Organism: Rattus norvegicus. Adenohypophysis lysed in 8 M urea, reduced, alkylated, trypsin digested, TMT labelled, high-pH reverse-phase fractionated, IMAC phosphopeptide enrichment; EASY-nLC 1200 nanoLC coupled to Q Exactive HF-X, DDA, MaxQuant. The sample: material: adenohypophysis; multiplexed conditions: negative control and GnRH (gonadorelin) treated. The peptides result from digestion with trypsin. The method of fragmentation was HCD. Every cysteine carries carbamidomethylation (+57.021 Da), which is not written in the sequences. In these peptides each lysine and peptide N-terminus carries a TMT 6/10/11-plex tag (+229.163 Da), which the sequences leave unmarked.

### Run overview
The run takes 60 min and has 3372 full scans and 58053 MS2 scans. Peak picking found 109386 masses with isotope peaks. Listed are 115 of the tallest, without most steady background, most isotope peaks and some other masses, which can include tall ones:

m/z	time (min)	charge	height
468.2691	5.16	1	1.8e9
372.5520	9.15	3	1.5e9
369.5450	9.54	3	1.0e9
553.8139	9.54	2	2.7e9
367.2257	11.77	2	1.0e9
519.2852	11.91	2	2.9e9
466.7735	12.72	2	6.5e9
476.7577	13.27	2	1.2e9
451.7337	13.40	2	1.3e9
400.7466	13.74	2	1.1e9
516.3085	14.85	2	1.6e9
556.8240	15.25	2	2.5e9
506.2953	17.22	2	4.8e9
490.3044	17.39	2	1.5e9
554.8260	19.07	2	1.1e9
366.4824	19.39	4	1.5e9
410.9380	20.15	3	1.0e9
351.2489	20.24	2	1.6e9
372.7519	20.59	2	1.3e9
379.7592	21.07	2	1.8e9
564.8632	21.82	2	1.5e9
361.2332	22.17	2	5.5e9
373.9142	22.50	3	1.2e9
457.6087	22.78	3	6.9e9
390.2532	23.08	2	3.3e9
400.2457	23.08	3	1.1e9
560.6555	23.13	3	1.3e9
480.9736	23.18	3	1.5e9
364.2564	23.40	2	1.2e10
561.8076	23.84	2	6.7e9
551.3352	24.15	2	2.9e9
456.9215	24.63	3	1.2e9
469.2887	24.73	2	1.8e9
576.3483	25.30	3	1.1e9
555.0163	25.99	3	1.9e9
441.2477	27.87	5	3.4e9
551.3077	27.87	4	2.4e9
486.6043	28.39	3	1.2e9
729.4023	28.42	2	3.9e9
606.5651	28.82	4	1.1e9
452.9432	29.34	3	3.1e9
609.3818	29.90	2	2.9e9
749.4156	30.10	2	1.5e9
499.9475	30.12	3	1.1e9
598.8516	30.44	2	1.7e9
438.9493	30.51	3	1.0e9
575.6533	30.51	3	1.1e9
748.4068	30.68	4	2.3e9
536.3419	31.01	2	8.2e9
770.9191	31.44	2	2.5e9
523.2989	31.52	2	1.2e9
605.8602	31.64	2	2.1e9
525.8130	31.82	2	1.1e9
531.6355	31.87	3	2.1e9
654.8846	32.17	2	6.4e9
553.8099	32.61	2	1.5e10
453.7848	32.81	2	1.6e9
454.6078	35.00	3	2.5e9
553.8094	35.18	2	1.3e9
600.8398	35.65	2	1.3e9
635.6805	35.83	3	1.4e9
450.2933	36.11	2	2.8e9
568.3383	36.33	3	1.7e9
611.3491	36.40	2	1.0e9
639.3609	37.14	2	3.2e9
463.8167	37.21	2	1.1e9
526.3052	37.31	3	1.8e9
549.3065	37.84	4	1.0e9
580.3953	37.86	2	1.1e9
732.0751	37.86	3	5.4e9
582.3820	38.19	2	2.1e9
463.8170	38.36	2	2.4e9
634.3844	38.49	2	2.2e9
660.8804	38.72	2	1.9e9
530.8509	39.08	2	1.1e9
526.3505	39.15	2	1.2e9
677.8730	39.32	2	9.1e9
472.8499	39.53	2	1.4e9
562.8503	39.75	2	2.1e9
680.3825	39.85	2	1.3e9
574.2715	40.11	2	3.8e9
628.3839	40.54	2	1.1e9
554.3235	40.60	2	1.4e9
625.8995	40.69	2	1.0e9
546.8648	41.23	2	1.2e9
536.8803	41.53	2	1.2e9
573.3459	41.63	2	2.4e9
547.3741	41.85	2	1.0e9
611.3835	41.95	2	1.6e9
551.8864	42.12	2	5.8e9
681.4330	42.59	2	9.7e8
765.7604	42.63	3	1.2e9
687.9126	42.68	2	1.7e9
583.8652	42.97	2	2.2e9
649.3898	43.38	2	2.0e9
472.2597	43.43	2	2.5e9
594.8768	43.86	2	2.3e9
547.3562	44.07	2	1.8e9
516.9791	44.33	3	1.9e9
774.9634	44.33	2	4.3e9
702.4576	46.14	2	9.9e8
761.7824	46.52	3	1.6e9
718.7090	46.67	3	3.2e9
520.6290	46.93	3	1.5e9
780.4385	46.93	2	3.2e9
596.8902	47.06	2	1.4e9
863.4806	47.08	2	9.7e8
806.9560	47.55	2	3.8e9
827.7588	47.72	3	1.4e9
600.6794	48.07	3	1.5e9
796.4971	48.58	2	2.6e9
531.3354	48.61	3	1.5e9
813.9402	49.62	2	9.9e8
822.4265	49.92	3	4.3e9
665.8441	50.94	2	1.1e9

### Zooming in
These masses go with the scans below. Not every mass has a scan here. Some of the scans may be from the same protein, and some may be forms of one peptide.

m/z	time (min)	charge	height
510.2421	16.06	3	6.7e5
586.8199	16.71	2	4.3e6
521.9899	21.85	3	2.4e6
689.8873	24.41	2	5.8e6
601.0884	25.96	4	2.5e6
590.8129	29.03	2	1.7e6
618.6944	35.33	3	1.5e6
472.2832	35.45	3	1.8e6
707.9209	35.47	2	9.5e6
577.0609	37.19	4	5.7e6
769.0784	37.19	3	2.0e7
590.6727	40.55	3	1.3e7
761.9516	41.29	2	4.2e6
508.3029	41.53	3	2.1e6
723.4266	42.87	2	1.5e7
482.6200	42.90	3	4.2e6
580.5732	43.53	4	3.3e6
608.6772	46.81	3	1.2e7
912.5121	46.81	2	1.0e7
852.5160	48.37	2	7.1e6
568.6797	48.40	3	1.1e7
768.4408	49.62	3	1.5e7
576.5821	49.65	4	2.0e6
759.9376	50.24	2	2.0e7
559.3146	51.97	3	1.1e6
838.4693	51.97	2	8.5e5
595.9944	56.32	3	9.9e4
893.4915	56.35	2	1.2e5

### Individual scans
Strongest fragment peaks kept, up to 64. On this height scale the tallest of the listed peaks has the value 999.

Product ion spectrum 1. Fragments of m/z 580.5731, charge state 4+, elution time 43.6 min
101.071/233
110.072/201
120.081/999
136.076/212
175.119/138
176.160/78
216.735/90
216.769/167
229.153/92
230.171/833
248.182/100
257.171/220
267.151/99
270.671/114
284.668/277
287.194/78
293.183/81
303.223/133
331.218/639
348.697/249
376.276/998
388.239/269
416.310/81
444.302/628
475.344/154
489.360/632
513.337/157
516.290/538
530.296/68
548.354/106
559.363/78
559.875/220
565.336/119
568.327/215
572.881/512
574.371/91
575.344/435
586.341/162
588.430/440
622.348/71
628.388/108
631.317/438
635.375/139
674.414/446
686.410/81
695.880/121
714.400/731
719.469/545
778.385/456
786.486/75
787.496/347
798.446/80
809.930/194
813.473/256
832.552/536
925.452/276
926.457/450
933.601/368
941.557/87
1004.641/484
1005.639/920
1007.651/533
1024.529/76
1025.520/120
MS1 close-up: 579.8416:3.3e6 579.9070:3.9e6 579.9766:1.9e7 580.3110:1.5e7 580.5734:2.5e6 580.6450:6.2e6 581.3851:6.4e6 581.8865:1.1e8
Sequence: NWPSRPYLFLDSTHK (90%)
Annotation:
- imm. F, 120.081
- y1, 376.276
- intact tag, 230.171
- y2²⁺, 257.171
- imm. Y, 136.076
- imm. H, 110.072
- b11²⁺, 809.930
- y8-H2O²⁺, 586.341
- y2, 513.337
- b9²⁺, 695.880
- y5-H2O, 798.446
- b8²⁺, 622.348
- b2, 530.296

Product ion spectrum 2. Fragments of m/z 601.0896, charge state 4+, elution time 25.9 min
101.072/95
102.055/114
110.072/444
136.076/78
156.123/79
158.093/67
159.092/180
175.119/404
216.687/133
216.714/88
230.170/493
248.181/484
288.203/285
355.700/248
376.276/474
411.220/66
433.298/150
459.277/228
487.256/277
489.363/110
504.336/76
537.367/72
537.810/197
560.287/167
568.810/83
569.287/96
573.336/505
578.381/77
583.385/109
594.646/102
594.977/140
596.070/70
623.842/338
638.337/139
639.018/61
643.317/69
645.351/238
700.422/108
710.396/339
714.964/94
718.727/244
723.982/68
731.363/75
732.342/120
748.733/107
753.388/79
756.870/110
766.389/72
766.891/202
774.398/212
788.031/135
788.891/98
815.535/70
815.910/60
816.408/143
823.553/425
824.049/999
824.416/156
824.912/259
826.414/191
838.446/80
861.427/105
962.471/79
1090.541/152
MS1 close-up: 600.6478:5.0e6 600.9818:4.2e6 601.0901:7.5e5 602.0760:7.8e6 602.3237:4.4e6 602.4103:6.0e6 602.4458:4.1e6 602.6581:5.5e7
Sequence: none found

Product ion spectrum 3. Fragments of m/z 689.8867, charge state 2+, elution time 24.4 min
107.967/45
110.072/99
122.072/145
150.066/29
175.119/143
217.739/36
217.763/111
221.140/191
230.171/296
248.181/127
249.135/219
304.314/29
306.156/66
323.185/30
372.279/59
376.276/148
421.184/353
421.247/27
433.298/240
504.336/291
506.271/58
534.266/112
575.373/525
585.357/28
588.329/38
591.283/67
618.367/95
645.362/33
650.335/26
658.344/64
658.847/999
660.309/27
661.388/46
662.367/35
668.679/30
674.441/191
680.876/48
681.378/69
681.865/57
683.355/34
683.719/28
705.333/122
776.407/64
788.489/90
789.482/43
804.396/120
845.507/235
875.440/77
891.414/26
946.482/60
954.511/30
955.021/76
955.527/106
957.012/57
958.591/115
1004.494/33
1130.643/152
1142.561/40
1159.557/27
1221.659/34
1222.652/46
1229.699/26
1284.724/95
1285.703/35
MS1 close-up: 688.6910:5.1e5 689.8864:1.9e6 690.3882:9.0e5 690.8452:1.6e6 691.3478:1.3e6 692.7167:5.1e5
Sequence: SRDSEAAGK (60%)
Annotation:
- y4, 575.373
- intact tag, 230.171
- y3, 504.336
- y2, 433.298
- y1, 376.276
- b6, 875.440
- precursor-NH3²⁺, 681.378
- b4-NH3, 658.344
- b7, 946.482
- b3, 588.329

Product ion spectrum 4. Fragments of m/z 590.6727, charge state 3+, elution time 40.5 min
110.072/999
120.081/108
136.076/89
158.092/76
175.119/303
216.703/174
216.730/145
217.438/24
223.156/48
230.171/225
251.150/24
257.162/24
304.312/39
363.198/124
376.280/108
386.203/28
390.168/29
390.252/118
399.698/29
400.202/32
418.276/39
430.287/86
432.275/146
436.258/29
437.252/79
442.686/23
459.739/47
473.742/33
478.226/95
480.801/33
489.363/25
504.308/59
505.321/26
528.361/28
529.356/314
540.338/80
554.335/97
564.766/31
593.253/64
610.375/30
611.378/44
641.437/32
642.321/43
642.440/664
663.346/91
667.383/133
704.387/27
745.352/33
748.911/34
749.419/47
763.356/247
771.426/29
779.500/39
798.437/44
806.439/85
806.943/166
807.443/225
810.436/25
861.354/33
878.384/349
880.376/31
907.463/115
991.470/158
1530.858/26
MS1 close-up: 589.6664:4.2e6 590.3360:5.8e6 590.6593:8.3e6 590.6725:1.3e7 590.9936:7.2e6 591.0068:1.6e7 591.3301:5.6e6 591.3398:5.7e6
Sequence: FKEPFPEYVR (99%)
Annotation:
- y1, 175.119
- intact tag, 230.171
- b3²⁺, 432.275
- b7²⁺, 667.383
- y7, 907.463
- imm. F, 120.081
- b5²⁺, 554.335
- y5, 663.346
- imm. Y, 136.076
- y3, 437.252
- y1-NH3, 158.092
- b8²⁺ M+1, 749.419
- b8²⁺, 748.911
- b4²⁺, 480.801
- internal-PEY, 390.168
- y2-NH3, 257.162
Likely interfering peptide: TVVLHIDGLDDTSR (3+, m/z 590.66): y3 363.198, b2 430.287, y4 478.226, b3 529.356, y5 593.253, b4 642.440, y7 763.356, b5 779.500, y8 878.384, y9 991.470

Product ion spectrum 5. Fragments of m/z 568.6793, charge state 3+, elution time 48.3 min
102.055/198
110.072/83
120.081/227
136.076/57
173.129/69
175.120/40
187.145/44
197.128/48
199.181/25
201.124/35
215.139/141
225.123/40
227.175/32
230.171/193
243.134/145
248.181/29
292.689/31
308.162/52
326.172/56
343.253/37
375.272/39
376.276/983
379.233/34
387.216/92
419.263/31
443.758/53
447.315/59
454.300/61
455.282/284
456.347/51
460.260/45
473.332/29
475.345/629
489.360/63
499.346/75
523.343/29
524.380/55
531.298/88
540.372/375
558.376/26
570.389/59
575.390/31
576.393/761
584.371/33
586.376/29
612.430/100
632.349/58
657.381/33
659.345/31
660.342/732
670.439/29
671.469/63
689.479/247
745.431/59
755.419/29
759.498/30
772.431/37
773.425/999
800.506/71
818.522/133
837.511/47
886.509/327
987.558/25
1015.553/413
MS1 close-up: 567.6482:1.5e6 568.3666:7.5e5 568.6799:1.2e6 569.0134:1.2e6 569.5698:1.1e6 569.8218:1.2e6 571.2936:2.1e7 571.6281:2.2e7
Sequence: TEAELLELTVK (99%)
Annotation:
- b5, 773.425
- y1, 376.276
- y3, 576.393
- b4, 660.342
- y2, 475.345
- b7, 1015.553
- b6, 886.509
- y4, 689.479
- imm. E, 102.055
- intact tag, 230.171
- internal-EL, 243.134
- internal-LT, 215.139
- y5, 818.522
- b3, 531.298
- y5-H2O, 800.506
- internal-TV-CO, 173.129
- y4-H2O, 671.469
- a5, 745.431
- a4, 632.349
- internal-LT-H2O, 197.128
- b2, 460.260
- internal-LT-CO, 187.145
- internal-EL-H2O, 225.123
- internal-TV, 201.124
- internal-LL, 227.175
- b5-H2O, 755.419
- y3-H2O, 558.376
- a7, 987.558
- internal-LL-CO, 199.181

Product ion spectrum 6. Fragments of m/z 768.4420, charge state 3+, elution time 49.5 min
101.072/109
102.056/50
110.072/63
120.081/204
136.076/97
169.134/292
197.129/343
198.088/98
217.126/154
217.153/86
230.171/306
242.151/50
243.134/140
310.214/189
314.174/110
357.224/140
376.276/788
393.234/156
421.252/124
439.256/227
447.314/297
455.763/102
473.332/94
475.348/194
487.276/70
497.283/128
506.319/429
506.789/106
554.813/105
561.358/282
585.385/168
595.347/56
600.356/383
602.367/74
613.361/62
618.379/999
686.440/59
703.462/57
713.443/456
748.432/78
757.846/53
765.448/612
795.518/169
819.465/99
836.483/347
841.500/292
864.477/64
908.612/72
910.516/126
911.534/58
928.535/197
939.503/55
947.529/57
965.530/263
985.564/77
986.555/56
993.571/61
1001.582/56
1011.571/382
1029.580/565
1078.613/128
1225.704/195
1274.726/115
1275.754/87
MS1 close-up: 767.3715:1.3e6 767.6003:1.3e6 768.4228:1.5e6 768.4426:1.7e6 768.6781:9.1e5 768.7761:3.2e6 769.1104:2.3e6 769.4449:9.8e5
Sequence: EQLLQSTPVLEAFGNAK (99%)
Annotation:
- y4, 618.379
- y1, 376.276
- y5, 765.448
- b7, 1029.580
- b4, 713.443
- b3, 600.356
- b7-H2O, 1011.571
- y6, 836.483
- internal-PV, 197.129
- intact tag, 230.171
- y2, 447.314
- b5, 841.500
- internal-PV-CO, 169.134
- y3, 561.358
- y7, 965.530
- internal-PVLE, 439.256
- imm. F, 120.081
- b6, 928.535
- b9, 1225.704
- internal-PVL, 310.214
- internal-LE, 243.134
- y8, 1078.613
- b6-H2O, 910.516
- y10, 1274.726
- internal-LEA, 314.174
- imm. Q, 101.072
- y6-NH3, 819.465
- b2, 487.276
- a7, 1001.582
- imm. E, 102.056
- internal-QL, 242.151

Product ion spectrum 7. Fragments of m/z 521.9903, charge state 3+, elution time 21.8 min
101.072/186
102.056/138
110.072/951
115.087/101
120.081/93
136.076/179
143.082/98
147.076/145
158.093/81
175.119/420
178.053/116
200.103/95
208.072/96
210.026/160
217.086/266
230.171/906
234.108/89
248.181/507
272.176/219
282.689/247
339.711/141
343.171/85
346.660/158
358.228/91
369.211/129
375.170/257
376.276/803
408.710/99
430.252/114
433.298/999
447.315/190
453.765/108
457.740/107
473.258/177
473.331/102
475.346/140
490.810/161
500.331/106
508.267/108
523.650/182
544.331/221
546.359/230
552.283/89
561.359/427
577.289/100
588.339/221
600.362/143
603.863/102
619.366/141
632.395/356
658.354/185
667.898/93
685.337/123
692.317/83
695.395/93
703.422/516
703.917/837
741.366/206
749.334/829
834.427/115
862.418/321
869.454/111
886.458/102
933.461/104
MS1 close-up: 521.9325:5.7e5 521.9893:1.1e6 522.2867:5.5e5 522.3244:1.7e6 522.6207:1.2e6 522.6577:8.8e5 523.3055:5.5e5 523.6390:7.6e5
Sequence: QDKVCVK (90%)
Annotation:
- intact tag, 230.171
- y1, 376.276
- y5²⁺, 546.359
- imm. Q, 101.072
- b2, 473.258
- y2, 475.346
- y6²⁺, 603.863
- b1, 358.228

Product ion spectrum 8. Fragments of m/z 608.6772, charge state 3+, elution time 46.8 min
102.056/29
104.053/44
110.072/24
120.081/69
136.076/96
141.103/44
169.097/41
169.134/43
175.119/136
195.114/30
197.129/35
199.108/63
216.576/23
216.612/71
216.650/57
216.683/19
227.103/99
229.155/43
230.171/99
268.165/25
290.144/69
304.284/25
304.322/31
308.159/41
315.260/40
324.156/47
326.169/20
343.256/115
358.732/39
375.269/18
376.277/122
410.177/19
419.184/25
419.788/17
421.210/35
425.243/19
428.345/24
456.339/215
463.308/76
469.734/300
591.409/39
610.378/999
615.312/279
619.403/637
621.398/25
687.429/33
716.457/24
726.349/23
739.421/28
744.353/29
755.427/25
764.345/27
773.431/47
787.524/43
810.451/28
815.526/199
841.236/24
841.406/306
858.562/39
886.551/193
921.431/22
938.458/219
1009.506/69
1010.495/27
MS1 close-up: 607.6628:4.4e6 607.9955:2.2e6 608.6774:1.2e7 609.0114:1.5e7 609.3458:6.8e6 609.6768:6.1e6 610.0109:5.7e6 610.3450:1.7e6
Sequence: LLYPVAPPEPVEDR (99%)
Annotation:
- b3, 619.403
- y7, 841.406
- y8²⁺, 469.734
- y5, 615.312
- y8, 938.458
- b2, 456.339
- b5, 815.526
- b6, 886.551
- y1, 175.119
- b1, 343.256
- intact tag, 230.171
- internal-PE, 227.103
- imm. Y, 136.076
- y2, 290.144
- y9, 1009.506
- internal-PE-CO, 199.108
- internal-PPE, 324.156
- internal-AP-CO, 141.103
- a5, 787.524
- internal-PV-CO, 169.134
- y5²⁺, 308.159
- internal-AP, 169.097
- a1, 315.260
- a6, 858.562
- a3, 591.409
- internal-PV, 197.129
- y7²⁺, 421.210
- internal-PP, 195.114
- y6, 744.353
- imm. E, 102.056
- y3, 419.184
- internal-PVA, 268.165
- b4, 716.457
- a2, 428.345
- y6-H2O, 726.349
- y8-NH3, 921.431
- internal-EPV, 326.169

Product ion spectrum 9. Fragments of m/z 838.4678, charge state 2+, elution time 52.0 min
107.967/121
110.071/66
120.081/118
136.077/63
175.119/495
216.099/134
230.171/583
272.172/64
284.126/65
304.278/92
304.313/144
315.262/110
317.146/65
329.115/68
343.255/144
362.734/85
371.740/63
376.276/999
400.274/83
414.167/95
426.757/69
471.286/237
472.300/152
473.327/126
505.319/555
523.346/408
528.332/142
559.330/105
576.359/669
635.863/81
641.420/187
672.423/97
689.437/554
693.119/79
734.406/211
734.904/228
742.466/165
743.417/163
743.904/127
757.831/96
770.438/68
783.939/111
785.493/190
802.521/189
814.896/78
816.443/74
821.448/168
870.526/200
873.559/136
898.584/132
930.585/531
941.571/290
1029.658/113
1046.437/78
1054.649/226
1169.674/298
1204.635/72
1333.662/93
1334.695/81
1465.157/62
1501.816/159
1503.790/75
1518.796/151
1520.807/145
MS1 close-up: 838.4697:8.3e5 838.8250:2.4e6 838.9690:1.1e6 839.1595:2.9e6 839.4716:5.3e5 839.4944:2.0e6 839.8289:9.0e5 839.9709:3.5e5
Sequence: LESLLLCTLNDR (90%)
Annotation:
- intact tag, 230.171
- y1, 175.119
- b5, 785.493
- b11, 1501.816
- b2, 472.300
- b1, 343.255
- b6, 898.584
- a1, 315.262
- b3, 559.330
- b4, 672.423
- y10, 1204.635

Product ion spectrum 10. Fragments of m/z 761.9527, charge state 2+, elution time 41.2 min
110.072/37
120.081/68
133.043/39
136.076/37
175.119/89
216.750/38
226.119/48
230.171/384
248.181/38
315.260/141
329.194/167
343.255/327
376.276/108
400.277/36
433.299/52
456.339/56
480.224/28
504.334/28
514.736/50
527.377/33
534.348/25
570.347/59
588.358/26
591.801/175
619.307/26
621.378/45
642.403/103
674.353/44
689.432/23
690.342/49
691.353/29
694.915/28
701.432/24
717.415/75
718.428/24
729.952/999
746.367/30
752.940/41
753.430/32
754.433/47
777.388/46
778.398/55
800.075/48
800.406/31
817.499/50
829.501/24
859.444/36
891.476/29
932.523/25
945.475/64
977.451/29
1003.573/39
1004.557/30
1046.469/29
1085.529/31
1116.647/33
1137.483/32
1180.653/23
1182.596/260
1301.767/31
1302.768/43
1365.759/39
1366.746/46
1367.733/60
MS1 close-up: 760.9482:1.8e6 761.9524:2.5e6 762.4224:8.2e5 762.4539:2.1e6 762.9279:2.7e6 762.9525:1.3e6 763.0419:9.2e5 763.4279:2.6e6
Sequence: LLADM(ox)LSTGK (99%)
Annotation:
- precursor-CH4SO²⁺, 729.952
- intact tag, 230.171
- b1, 343.255
- a1, 315.260
- y1, 376.276
- b4, 642.403
- b2, 456.339
- y2, 433.299
- y6-CH4SO, 817.499
- y4, 621.378
- precursor-H2O²⁺, 752.940
- b3, 527.377
- y9-CH4SO, 1116.647
- y3, 534.348
- y7-CH4SO, 932.523
- y9, 1180.653

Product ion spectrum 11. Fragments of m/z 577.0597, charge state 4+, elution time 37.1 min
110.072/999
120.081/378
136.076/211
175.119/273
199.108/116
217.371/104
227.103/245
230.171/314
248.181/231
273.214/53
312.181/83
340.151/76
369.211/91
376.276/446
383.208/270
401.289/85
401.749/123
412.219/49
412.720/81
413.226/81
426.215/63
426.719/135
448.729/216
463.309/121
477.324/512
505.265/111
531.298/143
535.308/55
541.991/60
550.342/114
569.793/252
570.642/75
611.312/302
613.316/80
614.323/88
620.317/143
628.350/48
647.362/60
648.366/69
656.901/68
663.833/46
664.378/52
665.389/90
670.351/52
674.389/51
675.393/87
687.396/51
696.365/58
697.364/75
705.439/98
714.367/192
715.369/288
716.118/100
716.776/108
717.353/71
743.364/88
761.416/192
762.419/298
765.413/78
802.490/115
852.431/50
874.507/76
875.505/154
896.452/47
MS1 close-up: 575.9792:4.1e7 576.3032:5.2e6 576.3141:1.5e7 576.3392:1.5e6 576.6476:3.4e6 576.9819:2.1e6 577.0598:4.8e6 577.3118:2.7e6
Sequence: ATEPHMLETYTPEVTK (99%)
Annotation:
- imm. H, 110.072
- y2, 477.324
- y1, 376.276
- intact tag, 230.171
- b9-H2O²⁺, 611.312
- b5²⁺, 383.208
- b8²⁺, 569.793
- internal-EP, 227.103
- b6²⁺, 448.729
- imm. Y, 136.076
- b3, 531.298
- b9²⁺, 620.317
- y5²⁺, 401.749
- internal-TP, 199.108
- y5, 802.490
- y4, 705.439
- b11-H2O²⁺, 743.364
- b5, 765.413
- a1, 273.214
- b4, 628.350
- b6, 896.452

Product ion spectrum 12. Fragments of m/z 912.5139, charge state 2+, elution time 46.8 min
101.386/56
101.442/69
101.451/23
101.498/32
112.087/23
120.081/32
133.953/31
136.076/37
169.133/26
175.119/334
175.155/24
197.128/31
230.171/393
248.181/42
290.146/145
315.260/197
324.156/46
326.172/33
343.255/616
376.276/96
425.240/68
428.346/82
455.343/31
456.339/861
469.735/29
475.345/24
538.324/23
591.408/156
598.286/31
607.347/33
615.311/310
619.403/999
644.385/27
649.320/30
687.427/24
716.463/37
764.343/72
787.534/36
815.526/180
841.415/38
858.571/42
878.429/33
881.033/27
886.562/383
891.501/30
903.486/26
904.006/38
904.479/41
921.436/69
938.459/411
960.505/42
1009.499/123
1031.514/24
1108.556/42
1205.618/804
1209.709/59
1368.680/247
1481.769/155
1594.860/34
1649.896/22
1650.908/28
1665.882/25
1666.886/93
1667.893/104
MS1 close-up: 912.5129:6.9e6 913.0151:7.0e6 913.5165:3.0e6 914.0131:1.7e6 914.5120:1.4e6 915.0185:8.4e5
Same neutral mass as scan 8, at another charge and at about the same time. Recurring here: that scan's b5, b6, y1, y2, y5, y8, y8²⁺ and y9.
Sequence: LLYPVAPPEPVEDR (99%)
Annotation:
- b3, 619.403
- b2, 456.339
- y11, 1205.618
- b1, 343.255
- y8, 938.459
- intact tag, 230.171
- b6, 886.562
- y1, 175.119
- y5, 615.311
- y12, 1368.680
- a1, 315.260
- b5, 815.526
- a3, 591.408
- y13, 1481.769
- y2, 290.146
- y9, 1009.499
- a2, 428.346
- y8-NH3, 921.436
- b9, 1209.709
- internal-PPE, 324.156
- y10, 1108.556
- a6, 858.571
- precursor-NH3²⁺, 904.006
- imm. Y, 136.076
- a5, 787.534
- internal-EPV, 326.172
- internal-PV, 197.128
- y5-NH3, 598.286
- internal-PPEPVE, 649.320
- y8²⁺, 469.735
- b13 M+1, 1650.908
- internal-PV-CO, 169.133
- imm. R-NH3, 112.087
- b13, 1649.896

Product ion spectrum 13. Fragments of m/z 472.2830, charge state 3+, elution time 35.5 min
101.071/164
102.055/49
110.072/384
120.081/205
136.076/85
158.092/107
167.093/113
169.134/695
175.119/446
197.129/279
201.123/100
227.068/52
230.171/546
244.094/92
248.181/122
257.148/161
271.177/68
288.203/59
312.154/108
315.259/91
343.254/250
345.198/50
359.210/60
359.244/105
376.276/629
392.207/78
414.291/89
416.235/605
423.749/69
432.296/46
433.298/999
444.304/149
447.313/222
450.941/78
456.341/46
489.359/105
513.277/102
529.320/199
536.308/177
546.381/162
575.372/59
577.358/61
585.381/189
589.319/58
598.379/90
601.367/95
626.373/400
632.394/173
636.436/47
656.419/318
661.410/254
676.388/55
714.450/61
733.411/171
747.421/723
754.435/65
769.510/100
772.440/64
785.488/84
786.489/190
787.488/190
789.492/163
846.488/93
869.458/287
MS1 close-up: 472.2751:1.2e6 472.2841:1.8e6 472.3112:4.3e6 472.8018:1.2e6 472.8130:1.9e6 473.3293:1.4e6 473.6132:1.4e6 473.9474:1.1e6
Sequence: DAPLQDIGK (99%)
Annotation:
- y2, 433.298
- y1, 376.276
- b2, 416.235
- intact tag, 230.171
- b4, 626.373
- b6, 869.458
- y4, 661.410
- imm. Q, 101.071
- y3, 546.381
- a4, 598.379
- b5, 754.435
- y5-NH3, 772.440
- b1, 345.198

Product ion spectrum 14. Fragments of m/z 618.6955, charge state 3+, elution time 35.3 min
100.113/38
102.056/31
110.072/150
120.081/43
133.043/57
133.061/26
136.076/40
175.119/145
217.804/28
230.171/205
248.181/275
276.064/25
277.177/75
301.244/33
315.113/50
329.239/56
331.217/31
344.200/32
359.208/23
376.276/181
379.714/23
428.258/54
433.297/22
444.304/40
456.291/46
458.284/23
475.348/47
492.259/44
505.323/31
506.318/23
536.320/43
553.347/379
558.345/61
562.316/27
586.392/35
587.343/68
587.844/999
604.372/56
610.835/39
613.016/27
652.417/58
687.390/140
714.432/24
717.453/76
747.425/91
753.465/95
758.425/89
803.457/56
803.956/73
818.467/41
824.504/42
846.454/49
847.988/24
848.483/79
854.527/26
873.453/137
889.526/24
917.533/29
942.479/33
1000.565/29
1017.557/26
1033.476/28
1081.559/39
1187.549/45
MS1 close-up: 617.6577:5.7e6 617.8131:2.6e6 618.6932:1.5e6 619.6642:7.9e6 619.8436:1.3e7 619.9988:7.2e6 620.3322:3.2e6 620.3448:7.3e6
Sequence: NIFLHGPDQQVK (99%)
Annotation:
- intact tag, 230.171
- y1, 376.276
- imm. H, 110.072
- y11-NH3²⁺, 747.425
- b4, 717.453
- b3-NH3, 587.343
- b3, 604.372
- y2, 475.348
- imm. F, 120.081
- y7, 1000.565
- precursor-NH3³⁺, 613.016
- b8²⁺, 562.316
- b5, 854.527
- y4-NH3, 714.432
Likely interfering peptide: TLNEADCATVPPAIR (3+, m/z 619.66): y1 175.119, b2 444.304, y5 553.347, b3 558.345, y6 652.417, b4 687.390, y7 753.465, b5 758.425, y8 824.504, b6 873.453

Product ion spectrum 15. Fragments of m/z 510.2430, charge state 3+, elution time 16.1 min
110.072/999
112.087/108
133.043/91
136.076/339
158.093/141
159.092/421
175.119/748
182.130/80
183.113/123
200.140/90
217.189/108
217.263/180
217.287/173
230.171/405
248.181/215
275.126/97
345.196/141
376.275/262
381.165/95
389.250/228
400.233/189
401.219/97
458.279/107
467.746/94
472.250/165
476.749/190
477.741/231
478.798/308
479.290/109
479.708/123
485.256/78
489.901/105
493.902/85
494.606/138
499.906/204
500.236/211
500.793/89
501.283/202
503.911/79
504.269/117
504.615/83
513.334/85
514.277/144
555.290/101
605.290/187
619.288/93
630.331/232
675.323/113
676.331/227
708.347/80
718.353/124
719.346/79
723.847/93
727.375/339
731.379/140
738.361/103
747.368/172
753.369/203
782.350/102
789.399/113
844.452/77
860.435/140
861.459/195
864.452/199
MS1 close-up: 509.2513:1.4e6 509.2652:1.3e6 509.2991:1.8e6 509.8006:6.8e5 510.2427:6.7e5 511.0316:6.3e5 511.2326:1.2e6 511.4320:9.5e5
Sequence: SAGCAAYM(ox)APER (99%)
Annotation:
- y1, 175.119
- intact tag, 230.171
- imm. Y, 136.076
- b5, 676.331
- b4, 605.290
- b6, 747.368
- y4, 472.250
- y1-NH3, 158.093
- y6-CH4SO, 718.353
- imm. R-NH3, 112.087
- y6, 782.350
- y5-CH4SO, 555.290
- y3, 401.219
- y10³⁺, 381.165
- y5, 619.288
- imm. C(cam), 133.043

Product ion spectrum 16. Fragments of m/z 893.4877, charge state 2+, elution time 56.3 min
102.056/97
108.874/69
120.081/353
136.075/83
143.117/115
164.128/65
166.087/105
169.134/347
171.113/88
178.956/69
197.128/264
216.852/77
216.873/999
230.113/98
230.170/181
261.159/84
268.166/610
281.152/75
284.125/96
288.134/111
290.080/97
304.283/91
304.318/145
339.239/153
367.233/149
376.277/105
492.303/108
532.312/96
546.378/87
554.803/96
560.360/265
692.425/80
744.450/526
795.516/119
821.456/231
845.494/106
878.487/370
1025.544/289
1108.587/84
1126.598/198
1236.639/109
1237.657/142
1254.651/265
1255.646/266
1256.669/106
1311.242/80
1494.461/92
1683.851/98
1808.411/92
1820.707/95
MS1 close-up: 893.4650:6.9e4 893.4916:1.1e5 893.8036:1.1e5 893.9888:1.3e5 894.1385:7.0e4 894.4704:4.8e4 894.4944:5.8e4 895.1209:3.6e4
Sequence: YVSLEGFTQPVAVF (99%)
Annotation:
- internal-PVA, 268.166
- b6, 878.487
- imm. F, 120.081
- b7, 1025.544
- b9 M+1, 1255.646
- b9, 1254.651
- b5, 821.456
- b8, 1126.598
- intact tag, 230.170
- internal-PVAV, 367.233
- b9-H2O, 1236.639
- b2, 492.303
- y1, 166.087
- imm. E, 102.056
- y5, 532.312
- b8-H2O, 1108.587
- imm. Y, 136.075
- b4, 692.425

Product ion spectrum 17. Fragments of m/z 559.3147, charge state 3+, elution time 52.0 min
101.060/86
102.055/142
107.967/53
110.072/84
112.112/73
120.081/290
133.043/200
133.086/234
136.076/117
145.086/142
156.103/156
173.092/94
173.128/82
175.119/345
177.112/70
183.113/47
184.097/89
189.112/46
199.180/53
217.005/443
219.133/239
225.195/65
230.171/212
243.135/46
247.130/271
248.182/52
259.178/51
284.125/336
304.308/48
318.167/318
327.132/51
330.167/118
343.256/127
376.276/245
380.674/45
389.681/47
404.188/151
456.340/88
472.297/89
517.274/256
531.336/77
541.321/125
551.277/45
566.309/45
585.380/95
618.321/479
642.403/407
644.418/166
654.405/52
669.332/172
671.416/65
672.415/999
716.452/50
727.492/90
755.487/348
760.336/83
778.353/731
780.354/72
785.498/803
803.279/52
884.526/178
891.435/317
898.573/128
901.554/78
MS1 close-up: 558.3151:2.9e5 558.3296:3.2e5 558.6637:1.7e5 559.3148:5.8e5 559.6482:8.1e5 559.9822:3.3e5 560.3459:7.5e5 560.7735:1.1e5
Same neutral mass as scan 9, at another charge and at about the same time. The peaks in common include scan 9's b1, b2, b4, b5, b6 and y1.
Sequence: LESLLLCTLNDR (99%)
Annotation:
- b4, 672.415
- b5, 785.498
- y6, 778.353
- y5, 618.321
- y1, 175.119
- y7, 891.435
- y4, 517.274
- intact tag, 230.171
- imm. C(cam), 133.043
- a4, 644.418
- y3, 404.188
- imm. E, 102.055
- b6, 898.573
- b1, 343.256
- b3-H2O, 541.321
- internal-ESL, 330.167
- b2, 472.297
- y6-H2O, 760.336
- a3, 531.336
- b4-H2O, 654.405
- y6²⁺, 389.681
- y6-H2O²⁺, 380.674

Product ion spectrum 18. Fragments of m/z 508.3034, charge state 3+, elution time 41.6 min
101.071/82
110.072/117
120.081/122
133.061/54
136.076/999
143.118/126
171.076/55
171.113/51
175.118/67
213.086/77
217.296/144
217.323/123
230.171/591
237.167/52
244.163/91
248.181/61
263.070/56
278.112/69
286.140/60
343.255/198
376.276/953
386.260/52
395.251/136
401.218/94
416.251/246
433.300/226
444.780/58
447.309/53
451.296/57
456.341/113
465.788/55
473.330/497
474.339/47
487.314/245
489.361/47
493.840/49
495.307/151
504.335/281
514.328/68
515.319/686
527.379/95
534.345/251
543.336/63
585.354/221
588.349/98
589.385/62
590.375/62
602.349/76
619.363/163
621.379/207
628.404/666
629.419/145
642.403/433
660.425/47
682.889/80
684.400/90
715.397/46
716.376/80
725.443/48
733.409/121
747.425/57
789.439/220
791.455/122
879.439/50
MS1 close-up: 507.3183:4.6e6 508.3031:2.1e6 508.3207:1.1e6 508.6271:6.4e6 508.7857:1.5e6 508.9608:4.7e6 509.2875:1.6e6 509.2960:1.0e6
Same neutral mass as scan 10, at another charge and at about the same time. Shared peaks include scan 10's b1, b2, b3, b4, y1, y2, y3 and y4.
Sequence: LLADM(ox)LSTGK (99%)
Annotation:
- y1, 376.276
- intact tag, 230.171
- b4, 642.403
- y3, 534.345
- y2, 433.300
- b5, 789.439
- y4, 621.379
- b1, 343.255
- b2, 456.341
- b3, 527.379
- b5-CH4SO, 725.443

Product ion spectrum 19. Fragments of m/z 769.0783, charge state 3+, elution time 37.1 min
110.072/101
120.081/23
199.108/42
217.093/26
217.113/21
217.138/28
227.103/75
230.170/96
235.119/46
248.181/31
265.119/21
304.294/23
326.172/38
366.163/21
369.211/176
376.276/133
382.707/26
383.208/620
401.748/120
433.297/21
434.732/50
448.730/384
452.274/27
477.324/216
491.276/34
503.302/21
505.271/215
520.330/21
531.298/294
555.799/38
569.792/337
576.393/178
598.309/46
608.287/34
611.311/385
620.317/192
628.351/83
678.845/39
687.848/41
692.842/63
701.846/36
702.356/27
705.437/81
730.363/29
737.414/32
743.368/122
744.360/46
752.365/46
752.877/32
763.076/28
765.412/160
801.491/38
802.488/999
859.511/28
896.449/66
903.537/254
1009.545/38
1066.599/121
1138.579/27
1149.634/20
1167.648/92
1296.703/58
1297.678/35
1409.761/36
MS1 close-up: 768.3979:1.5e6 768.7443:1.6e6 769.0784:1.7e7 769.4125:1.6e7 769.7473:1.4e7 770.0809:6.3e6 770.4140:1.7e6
Same neutral mass as scan 11, at another charge and at about the same time. The peaks in common include scan 11's b6²⁺, b8²⁺, b9²⁺, y1, y2, y4, y5 and y5²⁺.
Sequence: ATEPHMLETYTPEVTK (99%)
Annotation:
- y5, 802.488
- b5²⁺, 383.208
- b9-H2O²⁺, 611.311
- b6²⁺, 448.730
- b8²⁺, 569.792
- b3, 531.298
- y6, 903.537
- y2, 477.324
- b7²⁺, 505.271
- b9²⁺, 620.317
- y3, 576.393
- b5, 765.412
- y1, 376.276
- b11-H2O²⁺, 743.368
- y7, 1066.599
- y5²⁺, 401.748
- imm. H, 110.072
- intact tag, 230.170
- y8, 1167.648
- b4, 628.351
- y4, 705.437
- internal-EP, 227.103
- b6, 896.449
- b10-H2O²⁺, 692.842
- b11²⁺, 752.365
- internal-PH, 235.119
- internal-TP, 199.108
- internal-PEV, 326.172
- b10²⁺, 701.846
- internal-PHMLE, 608.287
- a5, 737.414
- precursor-H2O³⁺, 763.076
- y6²⁺, 452.274
- b8, 1138.579
- internal-TY, 265.119
- internal-PHM, 366.163
- a3, 503.302
- y8-H2O, 1149.634

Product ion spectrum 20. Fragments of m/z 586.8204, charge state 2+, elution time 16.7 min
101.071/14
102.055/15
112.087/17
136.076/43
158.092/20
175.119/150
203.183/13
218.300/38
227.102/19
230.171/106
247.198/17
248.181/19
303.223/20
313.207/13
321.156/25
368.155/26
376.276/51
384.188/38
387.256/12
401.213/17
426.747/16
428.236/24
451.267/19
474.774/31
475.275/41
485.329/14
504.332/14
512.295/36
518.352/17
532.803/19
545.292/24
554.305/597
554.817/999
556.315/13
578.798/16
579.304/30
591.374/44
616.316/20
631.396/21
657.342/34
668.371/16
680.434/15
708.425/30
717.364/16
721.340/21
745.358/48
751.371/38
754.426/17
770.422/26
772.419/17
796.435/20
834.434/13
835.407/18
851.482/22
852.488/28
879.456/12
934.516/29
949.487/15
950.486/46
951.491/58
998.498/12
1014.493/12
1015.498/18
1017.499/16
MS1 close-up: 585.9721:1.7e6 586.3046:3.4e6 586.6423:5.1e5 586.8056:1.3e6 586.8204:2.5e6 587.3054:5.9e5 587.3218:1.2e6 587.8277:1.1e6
Sequence: M(ox)QGPIPER (90%)
Annotation:
- precursor-CH4SO²⁺, 554.817
- y1, 175.119
- intact tag, 230.171
- y3-NH3, 384.188
- b5-CH4SO, 708.425
- b7-CH4SO, 934.516
- y1-NH3, 158.092
- y7, 796.435
- y3, 401.213
- imm. R-NH3, 112.087
- b5, 772.419
- y6, 668.371
- imm. E, 102.055
- imm. Q, 101.071

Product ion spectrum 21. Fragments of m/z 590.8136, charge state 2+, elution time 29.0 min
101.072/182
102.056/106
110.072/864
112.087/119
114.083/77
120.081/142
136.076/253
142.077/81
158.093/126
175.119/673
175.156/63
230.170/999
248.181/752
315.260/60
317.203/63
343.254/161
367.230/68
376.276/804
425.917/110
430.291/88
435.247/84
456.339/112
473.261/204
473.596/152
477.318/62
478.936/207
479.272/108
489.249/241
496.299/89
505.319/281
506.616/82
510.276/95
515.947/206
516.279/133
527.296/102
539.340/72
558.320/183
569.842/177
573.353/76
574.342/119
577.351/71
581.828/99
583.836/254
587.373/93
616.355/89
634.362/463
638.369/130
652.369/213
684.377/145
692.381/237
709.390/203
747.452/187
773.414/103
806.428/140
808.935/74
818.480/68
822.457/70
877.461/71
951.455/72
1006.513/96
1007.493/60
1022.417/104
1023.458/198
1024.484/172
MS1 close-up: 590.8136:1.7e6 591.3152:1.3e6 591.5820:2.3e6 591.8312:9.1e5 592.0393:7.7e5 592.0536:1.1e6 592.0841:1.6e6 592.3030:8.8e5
Sequence: SLFN(deam)NAER (99%)
Annotation:
- intact tag, 230.170
- y1, 175.119
- y4, 489.249
- b4, 692.381
- imm. F, 120.081
- b5, 806.428
- y1-NH3, 158.093
- imm. R-NH3, 112.087
- imm. E, 102.056
- b7, 1006.513
- b2, 430.291
- b3, 577.351
- b6, 877.461
- b1, 317.203

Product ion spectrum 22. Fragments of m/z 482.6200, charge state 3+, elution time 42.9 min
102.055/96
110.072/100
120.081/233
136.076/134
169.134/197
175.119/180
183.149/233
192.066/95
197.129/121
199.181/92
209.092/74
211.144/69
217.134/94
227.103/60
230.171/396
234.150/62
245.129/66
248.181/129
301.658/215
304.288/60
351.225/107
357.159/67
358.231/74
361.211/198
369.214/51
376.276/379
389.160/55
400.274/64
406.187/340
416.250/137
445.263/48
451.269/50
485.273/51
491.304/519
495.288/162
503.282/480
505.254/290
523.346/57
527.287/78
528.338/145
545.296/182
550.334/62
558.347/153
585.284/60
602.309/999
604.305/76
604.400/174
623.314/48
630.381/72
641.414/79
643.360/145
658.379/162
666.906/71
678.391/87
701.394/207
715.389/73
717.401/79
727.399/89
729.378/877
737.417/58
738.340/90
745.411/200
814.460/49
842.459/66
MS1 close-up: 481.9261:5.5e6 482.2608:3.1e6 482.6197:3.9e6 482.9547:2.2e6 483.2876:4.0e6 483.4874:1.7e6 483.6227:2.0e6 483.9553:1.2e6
Sequence: MPSLSPIDK (99%)
Annotation:
- y2, 491.304
- intact tag, 230.171
- y1, 376.276
- b5, 745.411
- b1, 361.211
- b3, 545.296
- b4, 658.379
- y4²⁺, 351.225
- b5-H2O, 727.399
- b3-H2O, 527.287
- a4, 630.381
- b6, 842.459
Likely interfering peptide: WSPELPVCAR (3+, m/z 481.93): y1 175.119, y3 406.187, b2 503.282, y4 505.254, y5 602.309, y6 715.389, b4 729.378

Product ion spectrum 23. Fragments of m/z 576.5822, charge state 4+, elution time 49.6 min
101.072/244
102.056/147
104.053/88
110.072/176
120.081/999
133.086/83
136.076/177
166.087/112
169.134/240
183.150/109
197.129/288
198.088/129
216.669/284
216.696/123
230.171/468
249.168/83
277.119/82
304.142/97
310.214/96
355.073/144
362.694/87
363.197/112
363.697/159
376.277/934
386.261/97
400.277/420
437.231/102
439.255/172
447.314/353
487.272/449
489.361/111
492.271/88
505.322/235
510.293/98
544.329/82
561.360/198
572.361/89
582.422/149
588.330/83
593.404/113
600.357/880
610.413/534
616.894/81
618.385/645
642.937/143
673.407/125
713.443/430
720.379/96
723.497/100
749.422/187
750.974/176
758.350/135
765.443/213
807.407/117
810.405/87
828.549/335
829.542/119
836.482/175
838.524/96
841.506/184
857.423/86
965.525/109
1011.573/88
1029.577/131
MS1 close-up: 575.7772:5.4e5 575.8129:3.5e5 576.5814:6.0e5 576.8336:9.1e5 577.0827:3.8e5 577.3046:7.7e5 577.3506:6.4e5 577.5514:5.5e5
Same neutral mass as scan 6, at another charge and at about the same time. Shared peaks include scan 6's b7, y1, y2, y3, y4, y5, y6 and y7.
Sequence: EQLLQSTPVLEAFGNAK (99%)
Annotation:
- imm. F, 120.081
- y1, 376.277
- b3, 600.357
- y4, 618.385
- intact tag, 230.171
- b2, 487.272
- b4, 713.443
- y2, 447.314
- internal-PV, 197.129
- imm. Q, 101.072
- internal-PV-CO, 169.134
- y5, 765.443
- y3, 561.360
- b5, 841.506
- y6, 836.482
- internal-PVLE, 439.255
- imm. E, 102.056
- b7, 1029.577
- y7, 965.525
- internal-PVLEA, 510.293
- internal-PVL, 310.214
- a3, 572.361
- b7-H2O, 1011.573
- y3-NH3, 544.329

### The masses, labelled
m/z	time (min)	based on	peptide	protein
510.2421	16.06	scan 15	SAGCAAYM(ox)APER	Map2k7
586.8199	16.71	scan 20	M(ox)QGPIPER	Map2k7
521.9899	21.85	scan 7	QDKVCVK	Myo1b
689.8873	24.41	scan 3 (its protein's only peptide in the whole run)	SRDSEAAGK (uncertain)	Prss23, if the peptide is right (rests on one peptide)
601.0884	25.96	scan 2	unassigned	-
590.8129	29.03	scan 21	SLFN(deam)NAER	Xpo7
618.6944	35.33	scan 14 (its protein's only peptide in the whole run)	NIFLHGPDQQVK	Eif2ak1 (rests on one peptide)
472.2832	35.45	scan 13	DAPLQDIGK	Nob1
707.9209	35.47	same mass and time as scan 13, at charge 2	DAPLQDIGK	Nob1
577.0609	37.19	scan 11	ATEPHMLETYTPEVTK	Xpo7
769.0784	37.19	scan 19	ATEPHMLETYTPEVTK	Xpo7
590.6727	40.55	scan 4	FKEPFPEYVR	Nob1
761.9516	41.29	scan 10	LLADM(ox)LSTGK	Ces1c
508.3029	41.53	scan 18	LLADM(ox)LSTGK	Ces1c
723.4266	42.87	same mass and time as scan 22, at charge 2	MPSLSPIDK	Myo1b
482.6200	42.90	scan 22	MPSLSPIDK	Myo1b
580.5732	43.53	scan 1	NWPSRPYLFLDSTHK	Myo1b
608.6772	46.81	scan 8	LLYPVAPPEPVEDR	Rasa1
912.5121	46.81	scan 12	LLYPVAPPEPVEDR	Rasa1
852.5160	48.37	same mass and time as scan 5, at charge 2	TEAELLELTVK	Ces1c
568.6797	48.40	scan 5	TEAELLELTVK	Ces1c
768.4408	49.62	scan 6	EQLLQSTPVLEAFGNAK	Myo1b
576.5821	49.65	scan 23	EQLLQSTPVLEAFGNAK	Myo1b
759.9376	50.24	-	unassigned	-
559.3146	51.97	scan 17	LESLLLCTLNDR	Rasa1
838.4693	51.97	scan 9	LESLLLCTLNDR	Rasa1
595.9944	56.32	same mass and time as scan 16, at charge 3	YVSLEGFTQPVAVF	Ces1c (or a close relative)
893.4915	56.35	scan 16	YVSLEGFTQPVAVF	Ces1c (or a close relative)

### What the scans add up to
- Scans 1, 6, 7, 22 and 23: 4 peptides of Unconventional myosin-Ib (Myo1b, Q05096). These scans cover residues 140-156, 889-912 and 1103-1109 of its 1136 residues.
- Scans 4 and 13: 2 peptides of RNA-binding protein NOB1 (Nob1, Q6VEU1). These scans cover residues 17-25 and 55-64 of its 410 residues.
- Scans 5, 10, 16 and 18: 3 peptides of Carboxylesterase 1C (Ces1c, P10959). These scans cover residues 37-50, 96-105 and 289-299 of its 549 residues. 1 of the peptides could also come from a close relative.
- Scans 8, 9, 12 and 17: 2 peptides of Ras GTPase-activating protein 1 (Rasa1, P50904). These scans cover residues 259-272 and 756-767 of its 1038 residues.
- Scans 11, 19 and 21: 2 peptides of Exportin 7 (Xpo7, A0A0G2JWA3). These scans cover residues 293-300 and 396-411 of its 1088 residues.
- Scans 15 and 20: 2 peptides of Dual specificity mitogen-activated protein kinase kinase 7 (Map2k7, Q4KSH7). These scans cover residues 210-217 and 277-288 of its 419 residues.